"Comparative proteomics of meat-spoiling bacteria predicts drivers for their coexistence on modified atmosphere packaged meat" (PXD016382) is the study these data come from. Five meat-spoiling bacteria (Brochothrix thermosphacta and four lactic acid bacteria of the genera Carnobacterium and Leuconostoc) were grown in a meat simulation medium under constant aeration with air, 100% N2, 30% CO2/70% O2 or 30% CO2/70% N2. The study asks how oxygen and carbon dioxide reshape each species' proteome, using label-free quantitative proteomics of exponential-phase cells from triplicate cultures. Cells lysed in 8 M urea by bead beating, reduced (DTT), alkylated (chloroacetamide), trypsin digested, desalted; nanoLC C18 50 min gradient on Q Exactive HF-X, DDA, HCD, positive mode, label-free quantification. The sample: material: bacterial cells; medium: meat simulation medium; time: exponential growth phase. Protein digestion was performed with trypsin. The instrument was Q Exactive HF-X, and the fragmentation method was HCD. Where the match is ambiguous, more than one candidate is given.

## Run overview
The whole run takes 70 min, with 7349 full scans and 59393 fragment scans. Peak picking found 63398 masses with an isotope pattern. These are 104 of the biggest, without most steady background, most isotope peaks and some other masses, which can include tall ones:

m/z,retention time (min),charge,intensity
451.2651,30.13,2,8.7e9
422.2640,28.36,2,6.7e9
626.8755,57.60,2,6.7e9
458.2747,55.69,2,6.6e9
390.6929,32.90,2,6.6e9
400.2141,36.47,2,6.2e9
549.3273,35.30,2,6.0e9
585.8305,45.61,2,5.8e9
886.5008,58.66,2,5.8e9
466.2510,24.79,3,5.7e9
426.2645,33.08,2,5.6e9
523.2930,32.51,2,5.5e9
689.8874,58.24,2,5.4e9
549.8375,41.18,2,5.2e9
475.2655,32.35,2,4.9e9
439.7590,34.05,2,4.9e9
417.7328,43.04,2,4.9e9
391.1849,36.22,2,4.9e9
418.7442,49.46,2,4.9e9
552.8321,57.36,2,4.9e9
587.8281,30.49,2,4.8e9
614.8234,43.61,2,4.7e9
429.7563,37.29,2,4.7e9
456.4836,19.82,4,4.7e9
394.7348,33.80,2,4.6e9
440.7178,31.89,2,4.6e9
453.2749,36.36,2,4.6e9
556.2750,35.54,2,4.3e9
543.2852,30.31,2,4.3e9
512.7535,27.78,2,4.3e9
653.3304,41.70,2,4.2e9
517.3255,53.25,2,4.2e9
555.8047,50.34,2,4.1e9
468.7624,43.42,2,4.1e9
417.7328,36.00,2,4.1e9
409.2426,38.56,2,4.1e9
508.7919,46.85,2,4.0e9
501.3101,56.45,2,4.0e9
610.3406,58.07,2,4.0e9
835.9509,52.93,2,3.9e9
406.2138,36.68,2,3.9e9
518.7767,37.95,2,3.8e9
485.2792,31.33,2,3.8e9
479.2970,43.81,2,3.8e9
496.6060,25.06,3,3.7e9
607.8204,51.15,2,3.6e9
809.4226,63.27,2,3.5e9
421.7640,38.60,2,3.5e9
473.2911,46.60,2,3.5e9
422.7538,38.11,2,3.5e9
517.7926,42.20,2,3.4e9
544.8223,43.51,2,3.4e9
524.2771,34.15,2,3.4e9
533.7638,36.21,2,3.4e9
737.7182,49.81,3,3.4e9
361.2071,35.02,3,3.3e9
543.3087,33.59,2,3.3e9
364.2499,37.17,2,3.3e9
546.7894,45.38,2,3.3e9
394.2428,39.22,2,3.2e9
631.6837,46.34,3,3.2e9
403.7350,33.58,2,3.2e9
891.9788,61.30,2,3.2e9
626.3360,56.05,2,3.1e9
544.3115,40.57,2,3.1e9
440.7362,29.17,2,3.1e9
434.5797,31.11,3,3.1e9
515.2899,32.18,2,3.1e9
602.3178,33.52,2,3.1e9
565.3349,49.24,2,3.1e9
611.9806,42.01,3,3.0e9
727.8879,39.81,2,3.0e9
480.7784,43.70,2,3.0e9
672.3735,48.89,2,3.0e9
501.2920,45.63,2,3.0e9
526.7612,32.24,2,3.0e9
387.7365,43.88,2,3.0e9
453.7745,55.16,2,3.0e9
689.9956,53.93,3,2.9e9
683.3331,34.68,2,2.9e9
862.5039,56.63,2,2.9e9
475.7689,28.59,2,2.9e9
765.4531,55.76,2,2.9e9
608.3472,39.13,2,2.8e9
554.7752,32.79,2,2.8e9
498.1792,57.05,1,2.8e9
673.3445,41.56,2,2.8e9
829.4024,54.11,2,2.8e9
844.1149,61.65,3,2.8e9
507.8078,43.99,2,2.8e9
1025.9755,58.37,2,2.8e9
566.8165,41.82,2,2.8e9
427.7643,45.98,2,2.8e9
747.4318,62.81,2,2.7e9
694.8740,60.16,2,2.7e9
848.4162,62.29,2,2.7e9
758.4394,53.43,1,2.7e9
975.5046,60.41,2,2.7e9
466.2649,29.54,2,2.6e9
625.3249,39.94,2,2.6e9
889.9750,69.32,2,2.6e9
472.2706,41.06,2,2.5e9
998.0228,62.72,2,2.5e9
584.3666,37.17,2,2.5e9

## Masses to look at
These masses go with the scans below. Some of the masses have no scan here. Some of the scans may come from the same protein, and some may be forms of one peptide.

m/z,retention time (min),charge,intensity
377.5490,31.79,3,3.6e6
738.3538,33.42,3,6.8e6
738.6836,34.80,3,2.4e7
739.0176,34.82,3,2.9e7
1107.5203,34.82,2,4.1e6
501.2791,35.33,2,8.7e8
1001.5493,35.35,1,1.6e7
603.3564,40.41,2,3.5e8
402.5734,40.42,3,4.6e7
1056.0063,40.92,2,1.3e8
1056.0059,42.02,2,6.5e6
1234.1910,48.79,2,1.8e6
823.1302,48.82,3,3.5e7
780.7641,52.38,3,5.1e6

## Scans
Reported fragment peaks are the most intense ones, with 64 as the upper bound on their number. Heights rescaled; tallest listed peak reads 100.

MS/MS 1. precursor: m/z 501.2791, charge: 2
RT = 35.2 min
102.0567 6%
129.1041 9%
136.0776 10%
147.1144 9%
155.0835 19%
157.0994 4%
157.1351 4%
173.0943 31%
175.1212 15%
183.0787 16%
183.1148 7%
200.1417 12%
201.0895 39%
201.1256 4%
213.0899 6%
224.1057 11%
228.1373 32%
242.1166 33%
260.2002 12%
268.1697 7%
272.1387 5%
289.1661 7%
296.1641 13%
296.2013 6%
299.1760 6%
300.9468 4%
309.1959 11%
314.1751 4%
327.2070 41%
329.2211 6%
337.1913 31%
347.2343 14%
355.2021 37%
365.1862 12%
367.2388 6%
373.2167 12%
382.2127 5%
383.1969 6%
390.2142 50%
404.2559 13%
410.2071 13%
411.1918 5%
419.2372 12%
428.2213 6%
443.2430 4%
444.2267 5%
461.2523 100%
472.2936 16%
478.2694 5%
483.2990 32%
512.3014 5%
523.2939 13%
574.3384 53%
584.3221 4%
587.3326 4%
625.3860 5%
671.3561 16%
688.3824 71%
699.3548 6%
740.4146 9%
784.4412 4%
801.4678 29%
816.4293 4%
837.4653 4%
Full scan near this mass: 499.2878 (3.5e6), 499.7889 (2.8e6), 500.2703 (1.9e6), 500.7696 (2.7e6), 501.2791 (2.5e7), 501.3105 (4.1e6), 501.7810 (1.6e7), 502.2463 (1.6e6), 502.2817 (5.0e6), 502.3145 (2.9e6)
Peptide call: EALNLATNR - firm
Annotated peaks: 175.1212 [y1], 289.1661 [y2], 390.2142 [y3], 461.2523 [y4], 574.3384 [y5], 688.3824 [y6], 801.4678 [y7], 201.0895 [b2], 314.1751 [b3], 428.2213 [b4], 272.1387 [y2-NH3], 443.2430 [y4-H2O], 444.2267 [y4-NH3], 671.3561 [y6-NH3], 784.4412 [y7-NH3], 183.0787 [b2-H2O], 296.1641 [b3-H2O], 410.2071 [b4-H2O], 411.1918 [b4-NH3], 523.2939 [b5-H2O], 102.0567 [a1], 173.0943 [a2], 200.1417 [int LN-CO], 228.1373 [int LN], 299.1760 [int ALN]
Probably co-isolated: YPDLTVHR, 2+, precursor 500.77. Ions: 512.3014 [y4], 625.3860 [y5], 740.4146 [y6], 837.4653 [y7]

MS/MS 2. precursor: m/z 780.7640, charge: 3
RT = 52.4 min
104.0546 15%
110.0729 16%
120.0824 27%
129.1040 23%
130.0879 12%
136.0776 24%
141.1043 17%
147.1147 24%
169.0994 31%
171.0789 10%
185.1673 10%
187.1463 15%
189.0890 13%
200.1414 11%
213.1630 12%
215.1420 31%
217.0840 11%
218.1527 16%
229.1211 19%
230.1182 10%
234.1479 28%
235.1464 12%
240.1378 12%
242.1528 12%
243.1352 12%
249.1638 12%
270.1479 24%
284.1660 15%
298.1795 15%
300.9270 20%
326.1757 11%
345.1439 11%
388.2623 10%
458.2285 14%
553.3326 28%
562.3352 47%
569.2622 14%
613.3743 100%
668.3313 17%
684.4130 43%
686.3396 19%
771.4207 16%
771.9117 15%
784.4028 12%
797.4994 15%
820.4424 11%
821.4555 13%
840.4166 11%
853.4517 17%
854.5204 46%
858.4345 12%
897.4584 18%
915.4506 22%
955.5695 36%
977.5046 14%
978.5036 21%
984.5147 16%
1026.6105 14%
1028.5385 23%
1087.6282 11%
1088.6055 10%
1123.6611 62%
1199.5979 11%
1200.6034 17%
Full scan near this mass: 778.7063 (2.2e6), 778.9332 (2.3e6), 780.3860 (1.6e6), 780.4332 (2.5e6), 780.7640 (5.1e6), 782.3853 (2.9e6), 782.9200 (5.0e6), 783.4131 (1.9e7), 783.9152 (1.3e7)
Peptide call: ELTDQVTAGISTPATGLAPQGLAK at M+1 - firm
Annotated peaks: 147.1147 [y1], 218.1527 [y2], 388.2623 [y4], 613.3743 [y6], 684.4130 [y7], 797.4994 [y8], 854.5204 [y9], 955.5695 [y10], 1026.6105 [y11], 1123.6611 [y12], 562.3352 [y12²⁺], 243.1352 [b2], 686.3396 [b6], 858.4345 [b8], 915.4506 [b9], 1028.5385 [b10], 129.1040 [y1-H2O], 130.0879 [y1-NH3], 200.1414 [y2-H2O], 553.3326 [y12-H2O²⁺], 326.1757 [b3-H2O], 569.2622 [b5-H2O], 668.3313 [b6-H2O], 840.4166 [b8-H2O], 1199.5979 [b12-NH3], 215.1420 [a2], 141.1043 [int PA-CO], 169.0994 [int PA], 171.0789 [int ST-H2O], 189.0890 [int ST], 217.0840 [int TD], 230.1182 [int TAG], 242.1528 [int AGI], 270.1479 [int TPA], 345.1439 [int TDQ], 458.2285 [int LTDQ], 1200.6034 [b12-NH3+i]

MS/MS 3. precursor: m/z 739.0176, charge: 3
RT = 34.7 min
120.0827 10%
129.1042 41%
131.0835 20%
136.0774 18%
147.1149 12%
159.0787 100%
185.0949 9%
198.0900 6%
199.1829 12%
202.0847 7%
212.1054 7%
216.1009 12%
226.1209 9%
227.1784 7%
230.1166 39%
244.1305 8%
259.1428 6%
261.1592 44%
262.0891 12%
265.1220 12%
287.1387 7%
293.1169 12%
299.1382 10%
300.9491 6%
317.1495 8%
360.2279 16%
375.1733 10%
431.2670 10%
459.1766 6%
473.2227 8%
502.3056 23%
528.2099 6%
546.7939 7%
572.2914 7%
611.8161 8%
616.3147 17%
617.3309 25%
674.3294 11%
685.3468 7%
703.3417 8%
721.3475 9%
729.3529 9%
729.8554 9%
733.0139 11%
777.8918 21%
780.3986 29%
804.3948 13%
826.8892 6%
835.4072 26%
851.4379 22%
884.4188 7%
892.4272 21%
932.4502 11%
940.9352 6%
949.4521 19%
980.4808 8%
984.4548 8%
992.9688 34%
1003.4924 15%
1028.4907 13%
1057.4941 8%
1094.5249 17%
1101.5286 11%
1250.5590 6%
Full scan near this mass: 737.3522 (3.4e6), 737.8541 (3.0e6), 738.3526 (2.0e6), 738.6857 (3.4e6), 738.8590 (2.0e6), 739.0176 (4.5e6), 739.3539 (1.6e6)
Peptide call: TGASNNN(+0.98)GQFKNEAYDAAVNK at M+1 - good
Annotated peaks: 147.1149 [y1], 261.1592 [y2], 131.0835 [y2²⁺], 360.2279 [y3], 431.2670 [y4], 502.3056 [y5], 617.3309 [y6], 780.3986 [y7], 851.4379 [y8], 980.4808 [y9], 1094.5249 [y10], 611.8161 [y11²⁺], 685.3468 [y12²⁺], 777.8918 [y14²⁺], 835.4072 [y15²⁺], 892.4272 [y16²⁺], 949.4521 [y17²⁺], 992.9688 [y18²⁺], 1028.4907 [y19²⁺], 159.0787 [b2], 230.1166 [b3], 317.1495 [b4], 129.1042 [y1-H2O], 244.1305 [y2-NH3], 826.8892 [y15-NH3²⁺], 940.9352 [y17-NH3²⁺], 984.4548 [y18-NH3²⁺], 212.1054 [b3-H2O], 299.1382 [b4-H2O], 528.2099 [b6-NH3], 733.0139 [parent-NH3³⁺], 198.0900 [int GAS-H2O], 202.0847 [int SN], 216.1009 [int GAS], 120.0827 [Imm-F], 136.0774 [Imm-Y]

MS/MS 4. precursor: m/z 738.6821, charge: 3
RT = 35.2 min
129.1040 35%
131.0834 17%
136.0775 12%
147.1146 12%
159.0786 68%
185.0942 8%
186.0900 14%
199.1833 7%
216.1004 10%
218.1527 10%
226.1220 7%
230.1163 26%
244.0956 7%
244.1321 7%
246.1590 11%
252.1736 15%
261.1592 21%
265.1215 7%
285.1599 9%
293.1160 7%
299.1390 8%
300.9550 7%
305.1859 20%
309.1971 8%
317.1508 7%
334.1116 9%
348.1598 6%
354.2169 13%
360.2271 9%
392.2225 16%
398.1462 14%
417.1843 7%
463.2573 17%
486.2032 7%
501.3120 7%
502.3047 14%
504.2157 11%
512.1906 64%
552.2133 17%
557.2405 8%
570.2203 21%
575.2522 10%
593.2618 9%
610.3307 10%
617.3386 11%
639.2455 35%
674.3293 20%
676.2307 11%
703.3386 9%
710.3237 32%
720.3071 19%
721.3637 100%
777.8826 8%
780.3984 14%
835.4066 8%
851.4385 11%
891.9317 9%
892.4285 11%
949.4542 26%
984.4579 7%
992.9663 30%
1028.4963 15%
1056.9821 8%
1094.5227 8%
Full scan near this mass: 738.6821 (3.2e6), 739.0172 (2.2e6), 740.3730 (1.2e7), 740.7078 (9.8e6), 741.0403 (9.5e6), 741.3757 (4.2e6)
Peptide call: TGASNNN(+0.98)GQFKNEAYDAAVNK - good
Annotated peaks: 147.1146 [y1], 261.1592 [y2], 131.0834 [y2²⁺], 360.2271 [y3], 502.3047 [y5], 617.3386 [y6], 780.3984 [y7], 851.4385 [y8], 1094.5227 [y10], 835.4066 [y15²⁺], 892.4285 [y16²⁺], 949.4542 [y17²⁺], 992.9663 [y18²⁺], 159.0786 [b2], 230.1163 [b3], 317.1508 [b4], 129.1040 [y1-H2O], 244.1321 [y2-NH3], 984.4579 [y18-NH3²⁺], 299.1390 [b4-H2O], 216.1004 [int GAS], 285.1599 [int AVN], 136.0775 [Imm-Y]

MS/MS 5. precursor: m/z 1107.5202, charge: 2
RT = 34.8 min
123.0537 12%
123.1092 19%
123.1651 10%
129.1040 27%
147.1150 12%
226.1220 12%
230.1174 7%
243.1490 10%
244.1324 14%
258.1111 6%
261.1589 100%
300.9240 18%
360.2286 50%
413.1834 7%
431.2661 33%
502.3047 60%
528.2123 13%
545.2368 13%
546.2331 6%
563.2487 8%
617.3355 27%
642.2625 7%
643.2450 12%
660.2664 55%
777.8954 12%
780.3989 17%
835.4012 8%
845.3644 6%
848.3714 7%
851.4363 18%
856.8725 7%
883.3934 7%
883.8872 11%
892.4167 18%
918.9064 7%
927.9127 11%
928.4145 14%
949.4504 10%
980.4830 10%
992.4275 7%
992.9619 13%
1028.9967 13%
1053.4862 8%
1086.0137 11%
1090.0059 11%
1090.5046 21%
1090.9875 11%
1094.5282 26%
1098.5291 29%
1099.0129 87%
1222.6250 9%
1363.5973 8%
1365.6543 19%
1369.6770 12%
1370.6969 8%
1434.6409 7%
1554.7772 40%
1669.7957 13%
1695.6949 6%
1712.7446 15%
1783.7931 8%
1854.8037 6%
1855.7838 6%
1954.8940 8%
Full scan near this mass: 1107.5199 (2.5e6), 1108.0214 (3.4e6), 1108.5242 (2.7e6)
Same neutral mass as scan 4, at another charge and at about the same time. Shared peaks include scan 4's y6, y7, y8, y10, y15²⁺, y16²⁺, y17²⁺ and y18²⁺.
Peptide call: TGASNNN(+0.98)GQFKNEAYDAAVNK - firm
Annotated peaks: 147.1150 [y1], 261.1589 [y2], 360.2286 [y3], 431.2661 [y4], 502.3047 [y5], 617.3355 [y6], 780.3989 [y7], 851.4363 [y8], 980.4830 [y9], 1094.5282 [y10], 1222.6250 [y11], 1369.6770 [y12], 1554.7772 [y14], 777.8954 [y14²⁺], 1669.7957 [y15], 835.4012 [y15²⁺], 892.4167 [y16²⁺], 949.4504 [y17²⁺], 992.9619 [y18²⁺], 230.1174 [b3], 545.2368 [b6], 660.2664 [b7], 845.3644 [b9], 992.4275 [b10], 1363.5973 [b13], 1434.6409 [b14], 1712.7446 [b16], 856.8725 [b16²⁺], 1783.7931 [b17], 1854.8037 [b18], 927.9127 [b18²⁺], 129.1040 [y1-H2O], 243.1490 [y2-H2O], 244.1324 [y2-NH3], 413.1834 [b5-H2O], 528.2123 [b6-NH3], 642.2625 [b7-H2O], 643.2450 [b7-NH3], 1695.6949 [b16-NH3], 848.3714 [b16-NH3²⁺], 883.3934 [b17-H2O²⁺], 883.8872 [b17-NH3²⁺], 918.9064 [b18-H2O²⁺], 1098.5291 [parent-H2O²⁺], 1099.0129 [parent-NH3²⁺], 258.1111 [int DAA], 928.4145 [b18²⁺+i]

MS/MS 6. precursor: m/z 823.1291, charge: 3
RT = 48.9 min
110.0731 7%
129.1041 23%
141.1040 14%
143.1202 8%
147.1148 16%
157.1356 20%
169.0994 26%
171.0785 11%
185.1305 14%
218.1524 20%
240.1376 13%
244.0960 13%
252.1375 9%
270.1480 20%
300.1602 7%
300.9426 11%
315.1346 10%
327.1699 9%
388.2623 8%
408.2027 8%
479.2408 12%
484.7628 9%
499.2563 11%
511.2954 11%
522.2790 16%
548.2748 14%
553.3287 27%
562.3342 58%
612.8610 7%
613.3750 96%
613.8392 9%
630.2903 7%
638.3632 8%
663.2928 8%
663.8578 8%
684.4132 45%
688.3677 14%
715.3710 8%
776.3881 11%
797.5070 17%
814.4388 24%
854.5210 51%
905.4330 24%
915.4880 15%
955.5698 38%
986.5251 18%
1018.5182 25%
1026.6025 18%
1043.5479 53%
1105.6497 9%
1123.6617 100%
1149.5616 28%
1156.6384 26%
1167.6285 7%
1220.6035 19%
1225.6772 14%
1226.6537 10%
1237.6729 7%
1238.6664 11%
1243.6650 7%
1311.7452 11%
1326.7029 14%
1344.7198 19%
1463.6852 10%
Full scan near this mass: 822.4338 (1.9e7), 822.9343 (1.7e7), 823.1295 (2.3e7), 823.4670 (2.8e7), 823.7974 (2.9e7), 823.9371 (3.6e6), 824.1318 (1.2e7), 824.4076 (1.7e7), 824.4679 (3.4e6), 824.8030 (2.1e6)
Peptide call: KELTDQVTAGISTPATGLAPQGLAK - firm
Annotated peaks: 147.1148 [y1], 218.1524 [y2], 388.2623 [y4], 613.3750 [y6], 684.4132 [y7], 854.5210 [y9], 955.5698 [y10], 1026.6025 [y11], 1123.6617 [y12], 562.3342 [y12²⁺], 612.8610 [y13²⁺], 1311.7452 [y14], 715.3710 [b6], 814.4388 [b7], 915.4880 [b8], 986.5251 [b9], 1043.5479 [b10], 522.2790 [b10²⁺], 1156.6384 [b11], 1243.6650 [b12], 1344.7198 [b13], 129.1041 [y1-H2O], 1105.6497 [y12-H2O], 553.3287 [y12-H2O²⁺], 240.1376 [b2-H2O], 484.7628 [b9-H2O²⁺], 1226.6537 [b12-NH3], 1326.7029 [b13-H2O], 663.8578 [b13-H2O²⁺], 141.1040 [int PA-CO], 157.1356 [int LA-CO], 169.0994 [int PA], 185.1305 [int LA], 244.0960 [int DQ], 252.1375 [int TPA-H2O], 270.1480 [int TPA], 327.1699 [int PATG], 511.2954 [int PATGLA]

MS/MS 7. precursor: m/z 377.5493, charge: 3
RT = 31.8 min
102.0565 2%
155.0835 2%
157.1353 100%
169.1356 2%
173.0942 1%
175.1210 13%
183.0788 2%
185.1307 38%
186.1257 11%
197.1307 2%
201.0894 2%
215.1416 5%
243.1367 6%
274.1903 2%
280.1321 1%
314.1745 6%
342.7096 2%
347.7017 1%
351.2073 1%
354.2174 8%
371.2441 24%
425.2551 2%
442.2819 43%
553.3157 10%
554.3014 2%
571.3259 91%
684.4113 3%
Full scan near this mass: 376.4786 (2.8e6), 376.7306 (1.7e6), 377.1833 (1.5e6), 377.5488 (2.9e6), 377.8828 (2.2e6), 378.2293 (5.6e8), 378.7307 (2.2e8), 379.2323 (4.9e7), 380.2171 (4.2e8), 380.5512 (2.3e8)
Peptide call: no confident match

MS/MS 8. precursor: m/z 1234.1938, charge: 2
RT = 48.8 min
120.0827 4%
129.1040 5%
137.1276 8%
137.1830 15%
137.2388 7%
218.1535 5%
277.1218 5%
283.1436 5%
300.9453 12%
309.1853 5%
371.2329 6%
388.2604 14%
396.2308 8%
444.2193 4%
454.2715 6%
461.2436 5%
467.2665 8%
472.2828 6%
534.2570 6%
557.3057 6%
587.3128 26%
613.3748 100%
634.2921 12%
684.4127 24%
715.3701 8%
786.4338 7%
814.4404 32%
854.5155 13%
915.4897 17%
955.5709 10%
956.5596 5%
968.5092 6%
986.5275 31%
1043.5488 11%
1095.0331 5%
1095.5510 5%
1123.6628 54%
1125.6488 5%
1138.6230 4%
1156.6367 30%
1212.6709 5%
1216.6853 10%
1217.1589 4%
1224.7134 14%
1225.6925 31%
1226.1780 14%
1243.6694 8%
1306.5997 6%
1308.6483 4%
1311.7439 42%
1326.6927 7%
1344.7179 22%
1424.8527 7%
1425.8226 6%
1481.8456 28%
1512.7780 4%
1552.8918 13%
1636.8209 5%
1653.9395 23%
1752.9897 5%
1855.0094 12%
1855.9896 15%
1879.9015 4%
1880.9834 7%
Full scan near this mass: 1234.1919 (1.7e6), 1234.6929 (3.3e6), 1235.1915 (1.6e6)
The same neutral mass as scan 6, in a different charge state and at about the same time. Recurring here: scan 6's y2, y4, y6, y7, y9, y10, y12 and y14.
Peptide call: KELTDQVTAGISTPATGLAPQGLAK - firm
Annotated peaks: 218.1535 [y2], 388.2604 [y4], 613.3748 [y6], 684.4127 [y7], 854.5155 [y9], 955.5709 [y10], 1123.6628 [y12], 1224.7134 [y13], 1311.7439 [y14], 1481.8456 [y16], 1552.8918 [y17], 1653.9395 [y18], 371.2329 [b3], 472.2828 [b4], 587.3128 [b5], 715.3701 [b6], 814.4404 [b7], 915.4897 [b8], 986.5275 [b9], 1043.5488 [b10], 1156.6367 [b11], 1243.6694 [b12], 1344.7179 [b13], 1855.0094 [b19], 129.1040 [y1-H2O], 454.2715 [b4-H2O], 968.5092 [b9-H2O], 1138.6230 [b11-H2O], 283.1436 [int PQG], 396.2308 [int PQGL], 467.2665 [int PQGLA]

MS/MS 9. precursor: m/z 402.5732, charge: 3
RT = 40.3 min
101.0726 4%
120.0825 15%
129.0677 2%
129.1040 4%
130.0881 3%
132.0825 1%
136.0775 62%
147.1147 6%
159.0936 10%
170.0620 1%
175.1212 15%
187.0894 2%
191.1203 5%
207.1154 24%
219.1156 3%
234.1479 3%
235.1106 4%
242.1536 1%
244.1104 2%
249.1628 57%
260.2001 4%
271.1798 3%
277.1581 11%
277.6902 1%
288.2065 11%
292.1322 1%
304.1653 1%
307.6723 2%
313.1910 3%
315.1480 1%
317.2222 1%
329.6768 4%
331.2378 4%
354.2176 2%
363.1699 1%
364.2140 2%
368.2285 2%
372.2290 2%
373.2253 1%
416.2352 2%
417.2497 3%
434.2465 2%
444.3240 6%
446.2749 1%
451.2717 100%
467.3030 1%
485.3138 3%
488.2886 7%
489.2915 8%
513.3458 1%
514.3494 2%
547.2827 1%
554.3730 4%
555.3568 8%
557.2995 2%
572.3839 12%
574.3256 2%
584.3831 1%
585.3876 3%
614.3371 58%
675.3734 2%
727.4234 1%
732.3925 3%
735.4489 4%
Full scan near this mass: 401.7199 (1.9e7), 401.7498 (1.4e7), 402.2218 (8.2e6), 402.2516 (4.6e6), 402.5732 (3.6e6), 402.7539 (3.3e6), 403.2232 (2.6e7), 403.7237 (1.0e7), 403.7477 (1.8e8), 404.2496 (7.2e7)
Peptide call: KAATLFQEGLK - good
Annotated peaks: 147.1147 [y1], 260.2001 [y2], 317.2222 [y3], 574.3256 [y5], 271.1798 [b3], 372.2290 [b4], 485.3138 [b5], 129.1040 [y1-H2O], 130.0881 [y1-NH3], 557.2995 [y5-NH3], 354.2176 [b4-H2O], 467.3030 [b5-H2O], 101.0726 [Imm-Q], 120.0825 [Imm-F]

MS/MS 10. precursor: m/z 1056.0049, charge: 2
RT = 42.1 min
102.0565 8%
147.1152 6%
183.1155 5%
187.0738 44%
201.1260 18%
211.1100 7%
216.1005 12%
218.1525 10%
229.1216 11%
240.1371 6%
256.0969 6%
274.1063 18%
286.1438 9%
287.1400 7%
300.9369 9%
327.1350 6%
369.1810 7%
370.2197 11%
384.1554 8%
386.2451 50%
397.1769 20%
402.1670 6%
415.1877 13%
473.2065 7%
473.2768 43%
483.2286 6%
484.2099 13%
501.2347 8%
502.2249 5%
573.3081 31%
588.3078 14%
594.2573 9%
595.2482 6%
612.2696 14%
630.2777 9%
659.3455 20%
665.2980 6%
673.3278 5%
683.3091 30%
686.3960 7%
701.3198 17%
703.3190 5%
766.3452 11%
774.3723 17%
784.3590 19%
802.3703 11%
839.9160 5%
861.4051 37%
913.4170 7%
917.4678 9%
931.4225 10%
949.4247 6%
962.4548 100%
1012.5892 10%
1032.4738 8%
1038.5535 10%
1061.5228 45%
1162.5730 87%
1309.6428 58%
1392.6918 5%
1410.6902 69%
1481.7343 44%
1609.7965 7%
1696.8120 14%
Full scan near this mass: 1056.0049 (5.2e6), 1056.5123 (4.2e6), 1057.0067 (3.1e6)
Peptide call: EVGESQATFTVTSDADSPAAK - firm
Annotated peaks: 147.1152 [y1], 218.1525 [y2], 386.2451 [y4], 473.2768 [y5], 588.3078 [y6], 659.3455 [y7], 774.3723 [y8], 861.4051 [y9], 962.4548 [y10], 1061.5228 [y11], 1162.5730 [y12], 1309.6428 [y13], 1410.6902 [y14], 1481.7343 [y15], 1609.7965 [y16], 1696.8120 [y17], 229.1216 [b2], 286.1438 [b3], 415.1877 [b4], 502.2249 [b5], 630.2777 [b6], 701.3198 [b7], 802.3703 [b8], 1392.6918 [y14-H2O], 839.9160 [y17-H2O²⁺], 211.1100 [b2-H2O], 397.1769 [b4-H2O], 484.2099 [b5-H2O], 612.2696 [b6-H2O], 683.3091 [b7-H2O], 784.3590 [b8-H2O], 931.4225 [b9-H2O], 1032.4738 [b10-H2O], 102.0565 [a1], 201.1260 [a2], 673.3278 [a7], 187.0738 [int GE], 216.1005 [int SQ], 240.1371 [int PAA], 256.0969 [int GES-H2O], 274.1063 [int GES], 287.1400 [int SQA], 402.1670 [int GESQ]

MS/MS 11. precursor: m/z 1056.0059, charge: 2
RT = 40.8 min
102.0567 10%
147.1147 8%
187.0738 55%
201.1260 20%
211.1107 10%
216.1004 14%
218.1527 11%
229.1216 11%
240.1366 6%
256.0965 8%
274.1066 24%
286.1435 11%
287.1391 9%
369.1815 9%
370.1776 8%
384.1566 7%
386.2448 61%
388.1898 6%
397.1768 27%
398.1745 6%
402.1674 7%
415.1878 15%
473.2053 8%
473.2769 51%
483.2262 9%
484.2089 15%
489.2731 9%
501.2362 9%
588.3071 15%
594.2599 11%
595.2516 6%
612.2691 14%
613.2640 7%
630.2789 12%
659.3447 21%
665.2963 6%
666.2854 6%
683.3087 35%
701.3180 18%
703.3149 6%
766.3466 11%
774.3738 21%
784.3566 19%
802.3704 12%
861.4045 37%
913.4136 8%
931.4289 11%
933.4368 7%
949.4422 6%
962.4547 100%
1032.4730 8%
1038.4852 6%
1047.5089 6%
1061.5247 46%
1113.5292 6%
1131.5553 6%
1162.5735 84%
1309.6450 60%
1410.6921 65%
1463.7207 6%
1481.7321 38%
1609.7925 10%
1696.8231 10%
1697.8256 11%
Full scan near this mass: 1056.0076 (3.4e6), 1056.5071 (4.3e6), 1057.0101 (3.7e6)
The same precursor as scan 10. The peaks in common include that scan's y10, y11, y12, y13, y14, y15, y16 and y17.
Peptide call: EVGESQATFTVTSDADSPAAK - firm
Annotated peaks: 147.1147 [y1], 218.1527 [y2], 386.2448 [y4], 473.2769 [y5], 588.3071 [y6], 659.3447 [y7], 774.3738 [y8], 861.4045 [y9], 962.4547 [y10], 1061.5247 [y11], 1162.5735 [y12], 1309.6450 [y13], 1410.6921 [y14], 1481.7321 [y15], 1609.7925 [y16], 1696.8231 [y17], 229.1216 [b2], 286.1435 [b3], 415.1878 [b4], 630.2789 [b6], 701.3180 [b7], 802.3704 [b8], 949.4422 [b9], 1463.7207 [y15-H2O], 933.4368 [y19-NH3²⁺], 211.1107 [b2-H2O], 397.1768 [b4-H2O], 484.2089 [b5-H2O], 612.2691 [b6-H2O], 683.3087 [b7-H2O], 784.3566 [b8-H2O], 931.4289 [b9-H2O], 1032.4730 [b10-H2O], 1131.5553 [b11-H2O], 102.0567 [a1], 201.1260 [a2], 187.0738 [int GE], 216.1004 [int SQ], 240.1366 [int PAA], 256.0965 [int GES-H2O], 274.1066 [int GES], 287.1391 [int SQA], 388.1898 [int SQAT], 402.1674 [int GESQ], 1697.8256 [y17+i]

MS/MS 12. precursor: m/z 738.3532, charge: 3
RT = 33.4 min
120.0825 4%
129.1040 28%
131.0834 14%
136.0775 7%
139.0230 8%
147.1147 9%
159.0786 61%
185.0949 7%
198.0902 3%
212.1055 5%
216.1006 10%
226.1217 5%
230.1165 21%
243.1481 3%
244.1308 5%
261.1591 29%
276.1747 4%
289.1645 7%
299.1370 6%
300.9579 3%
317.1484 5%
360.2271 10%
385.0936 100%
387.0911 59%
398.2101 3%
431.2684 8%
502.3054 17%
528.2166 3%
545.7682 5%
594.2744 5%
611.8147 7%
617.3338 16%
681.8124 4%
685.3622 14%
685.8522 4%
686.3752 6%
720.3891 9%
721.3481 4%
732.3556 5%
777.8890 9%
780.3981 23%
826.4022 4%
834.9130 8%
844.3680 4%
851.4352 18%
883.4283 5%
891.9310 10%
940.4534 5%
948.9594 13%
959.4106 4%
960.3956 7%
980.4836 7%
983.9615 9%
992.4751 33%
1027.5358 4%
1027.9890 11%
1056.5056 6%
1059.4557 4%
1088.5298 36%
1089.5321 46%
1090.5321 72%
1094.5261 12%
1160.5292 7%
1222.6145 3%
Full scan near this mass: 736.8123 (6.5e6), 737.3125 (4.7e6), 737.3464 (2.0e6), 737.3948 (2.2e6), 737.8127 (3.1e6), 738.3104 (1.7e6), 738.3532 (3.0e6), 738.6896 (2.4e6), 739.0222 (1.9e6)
Relative to scan 4, the neutral mass is about 0.99 Da lighter. Recurring here: scan 4's y2, y2²⁺, y3, y5, y6, y7, y8 and y10. Shifted by that mass, divided by the ion's charge: scan 4's y15²⁺ to 834.9130, y16²⁺ to 891.9310, y17²⁺ to 948.9594, y18²⁺ to 992.4751.
Peptide call: TGASNNNGQFKNEAYDAAVNK - firm
Annotated peaks: 147.1147 [y1], 261.1591 [y2], 131.0834 [y2²⁺], 360.2271 [y3], 431.2684 [y4], 502.3054 [y5], 617.3338 [y6], 780.3981 [y7], 851.4352 [y8], 980.4836 [y9], 1094.5261 [y10], 1222.6145 [y11], 611.8147 [y11²⁺], 777.8890 [y14²⁺], 834.9130 [y15²⁺], 891.9310 [y16²⁺], 948.9594 [y17²⁺], 992.4751 [y18²⁺], 1027.9890 [y19²⁺], 1056.5056 [y20²⁺], 159.0786 [b2], 230.1165 [b3], 317.1484 [b4], 844.3680 [b9], 681.8124 [b13²⁺], 129.1040 [y1-H2O], 243.1481 [y2-H2O], 244.1308 [y2-NH3], 826.4022 [y15-NH3²⁺], 883.4283 [y16-NH3²⁺], 940.4534 [y17-NH3²⁺], 983.9615 [y18-NH3²⁺], 212.1055 [b3-H2O], 299.1370 [b4-H2O], 528.2166 [b6-NH3], 732.3556 [parent-H2O³⁺], 198.0902 [int GAS-H2O], 216.1006 [int GAS], 276.1747 [int FK], 120.0825 [Imm-F], 136.0775 [Imm-Y]

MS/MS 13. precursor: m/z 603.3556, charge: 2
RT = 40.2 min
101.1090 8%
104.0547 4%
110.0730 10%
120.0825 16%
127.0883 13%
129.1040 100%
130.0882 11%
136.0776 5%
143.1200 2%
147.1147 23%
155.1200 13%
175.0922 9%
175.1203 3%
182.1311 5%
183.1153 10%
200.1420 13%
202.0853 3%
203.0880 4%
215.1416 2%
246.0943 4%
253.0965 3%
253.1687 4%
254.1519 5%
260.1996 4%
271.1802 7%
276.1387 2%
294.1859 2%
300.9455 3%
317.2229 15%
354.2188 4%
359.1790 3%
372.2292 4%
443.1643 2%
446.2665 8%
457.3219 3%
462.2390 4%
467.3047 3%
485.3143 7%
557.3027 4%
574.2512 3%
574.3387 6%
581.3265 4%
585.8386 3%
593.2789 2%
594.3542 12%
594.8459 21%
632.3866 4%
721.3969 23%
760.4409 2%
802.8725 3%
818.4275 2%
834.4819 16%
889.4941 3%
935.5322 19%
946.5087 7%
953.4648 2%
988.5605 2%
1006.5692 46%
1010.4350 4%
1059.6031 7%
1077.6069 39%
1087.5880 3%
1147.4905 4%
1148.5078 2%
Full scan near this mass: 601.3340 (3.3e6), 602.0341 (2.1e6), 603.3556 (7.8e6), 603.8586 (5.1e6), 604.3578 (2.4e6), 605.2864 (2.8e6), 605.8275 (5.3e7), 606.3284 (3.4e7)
The same neutral mass as scan 9, in a different charge state and at about the same time. Shared peaks include that scan's b3, b4, b5, y1, y2 and y3.
Peptide call: KAATLFQEGLK - firm
Annotated peaks: 147.1147 [y1], 260.1996 [y2], 317.2229 [y3], 446.2665 [y4], 721.3969 [y6], 834.4819 [y7], 935.5322 [y8], 1006.5692 [y9], 1077.6069 [y10], 200.1420 [b2], 271.1802 [b3], 372.2292 [b4], 485.3143 [b5], 632.3866 [b6], 760.4409 [b7], 889.4941 [b8], 946.5087 [b9], 1059.6031 [b10], 129.1040 [y1-H2O], 130.0882 [y1-NH3], 557.3027 [y5-NH3], 988.5605 [y9-H2O], 182.1311 [b2-H2O], 183.1153 [b2-NH3], 253.1687 [b3-H2O], 254.1519 [b3-NH3], 354.2188 [b4-H2O], 467.3047 [b5-H2O], 101.1090 [a1], 457.3219 [a5], 594.3542 [parent-H2O²⁺], 594.8459 [parent-NH3²⁺], 215.1416 [int TL], 276.1387 [int FQ], 120.0825 [Imm-F]
Probably co-isolated: AMMNIVHGSDSAMSAER, 3+, precursor 602.94. Ions: 175.1203 [y1], 203.0880 [b2], 462.2390 [y4], 593.2789 [y5], 1010.4350 [y10], 1147.4905 [y11]

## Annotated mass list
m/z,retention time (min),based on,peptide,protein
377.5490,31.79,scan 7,unknown,-
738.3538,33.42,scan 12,TGASNNNGQFKNEAYDAAVNK,"Oligopeptide ABC transporter, periplasmic oligopeptide-binding protein OppA (TC 3.A.1.5.1) (A0A9Q3SX55)"
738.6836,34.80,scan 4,TGASNNN(+0.98)GQFKNEAYDAAVNK,"Oligopeptide ABC transporter, periplasmic oligopeptide-binding protein OppA (TC 3.A.1.5.1) (A0A9Q3SX55)"
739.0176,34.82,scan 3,TGASNNN(+0.98)GQFKNEAYDAAVNK at M+1,"Oligopeptide ABC transporter, periplasmic oligopeptide-binding protein OppA (TC 3.A.1.5.1) (A0A9Q3SX55)"
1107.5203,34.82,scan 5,TGASNNN(+0.98)GQFKNEAYDAAVNK,"Oligopeptide ABC transporter, periplasmic oligopeptide-binding protein OppA (TC 3.A.1.5.1) (A0A9Q3SX55)"
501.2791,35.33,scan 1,EALNLATNR,"Oligopeptide ABC transporter, periplasmic oligopeptide-binding protein OppA (TC 3.A.1.5.1) (A0A9Q3SX55)"
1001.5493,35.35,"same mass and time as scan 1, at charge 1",EALNLATNR,"Oligopeptide ABC transporter, periplasmic oligopeptide-binding protein OppA (TC 3.A.1.5.1) (A0A9Q3SX55)"
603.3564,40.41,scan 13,KAATLFQEGLK,"Oligopeptide ABC transporter, periplasmic oligopeptide-binding protein OppA (TC 3.A.1.5.1) (A0A9Q3SX55)"
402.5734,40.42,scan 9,KAATLFQEGLK,"Oligopeptide ABC transporter, periplasmic oligopeptide-binding protein OppA (TC 3.A.1.5.1) (A0A9Q3SX55)"
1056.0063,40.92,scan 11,EVGESQATFTVTSDADSPAAK,"Oligopeptide ABC transporter, periplasmic oligopeptide-binding protein OppA (TC 3.A.1.5.1) (A0A9Q3SX55)"
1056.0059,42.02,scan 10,EVGESQATFTVTSDADSPAAK,"Oligopeptide ABC transporter, periplasmic oligopeptide-binding protein OppA (TC 3.A.1.5.1) (A0A9Q3SX55)"
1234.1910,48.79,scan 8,KELTDQVTAGISTPATGLAPQGLAK,"Oligopeptide ABC transporter, periplasmic oligopeptide-binding protein OppA (TC 3.A.1.5.1) (A0A9Q3SX55)"
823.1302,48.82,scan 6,KELTDQVTAGISTPATGLAPQGLAK,"Oligopeptide ABC transporter, periplasmic oligopeptide-binding protein OppA (TC 3.A.1.5.1) (A0A9Q3SX55)"
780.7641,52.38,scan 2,ELTDQVTAGISTPATGLAPQGLAK at M+1,"Oligopeptide ABC transporter, periplasmic oligopeptide-binding protein OppA (TC 3.A.1.5.1) (A0A9Q3SX55)"

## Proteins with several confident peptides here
- Scans 1, 2, 3, 4, 5, 6, 8, 9, 10, 11, 12 and 13: 6 peptides of Oligopeptide ABC transporter, periplasmic oligopeptide-binding protein OppA (TC 3.A.1.5.1) (C122C_1639, A0A9Q3SX55). These scans cover residues 314-347, 368-399 and 460-480 of its 545 residues.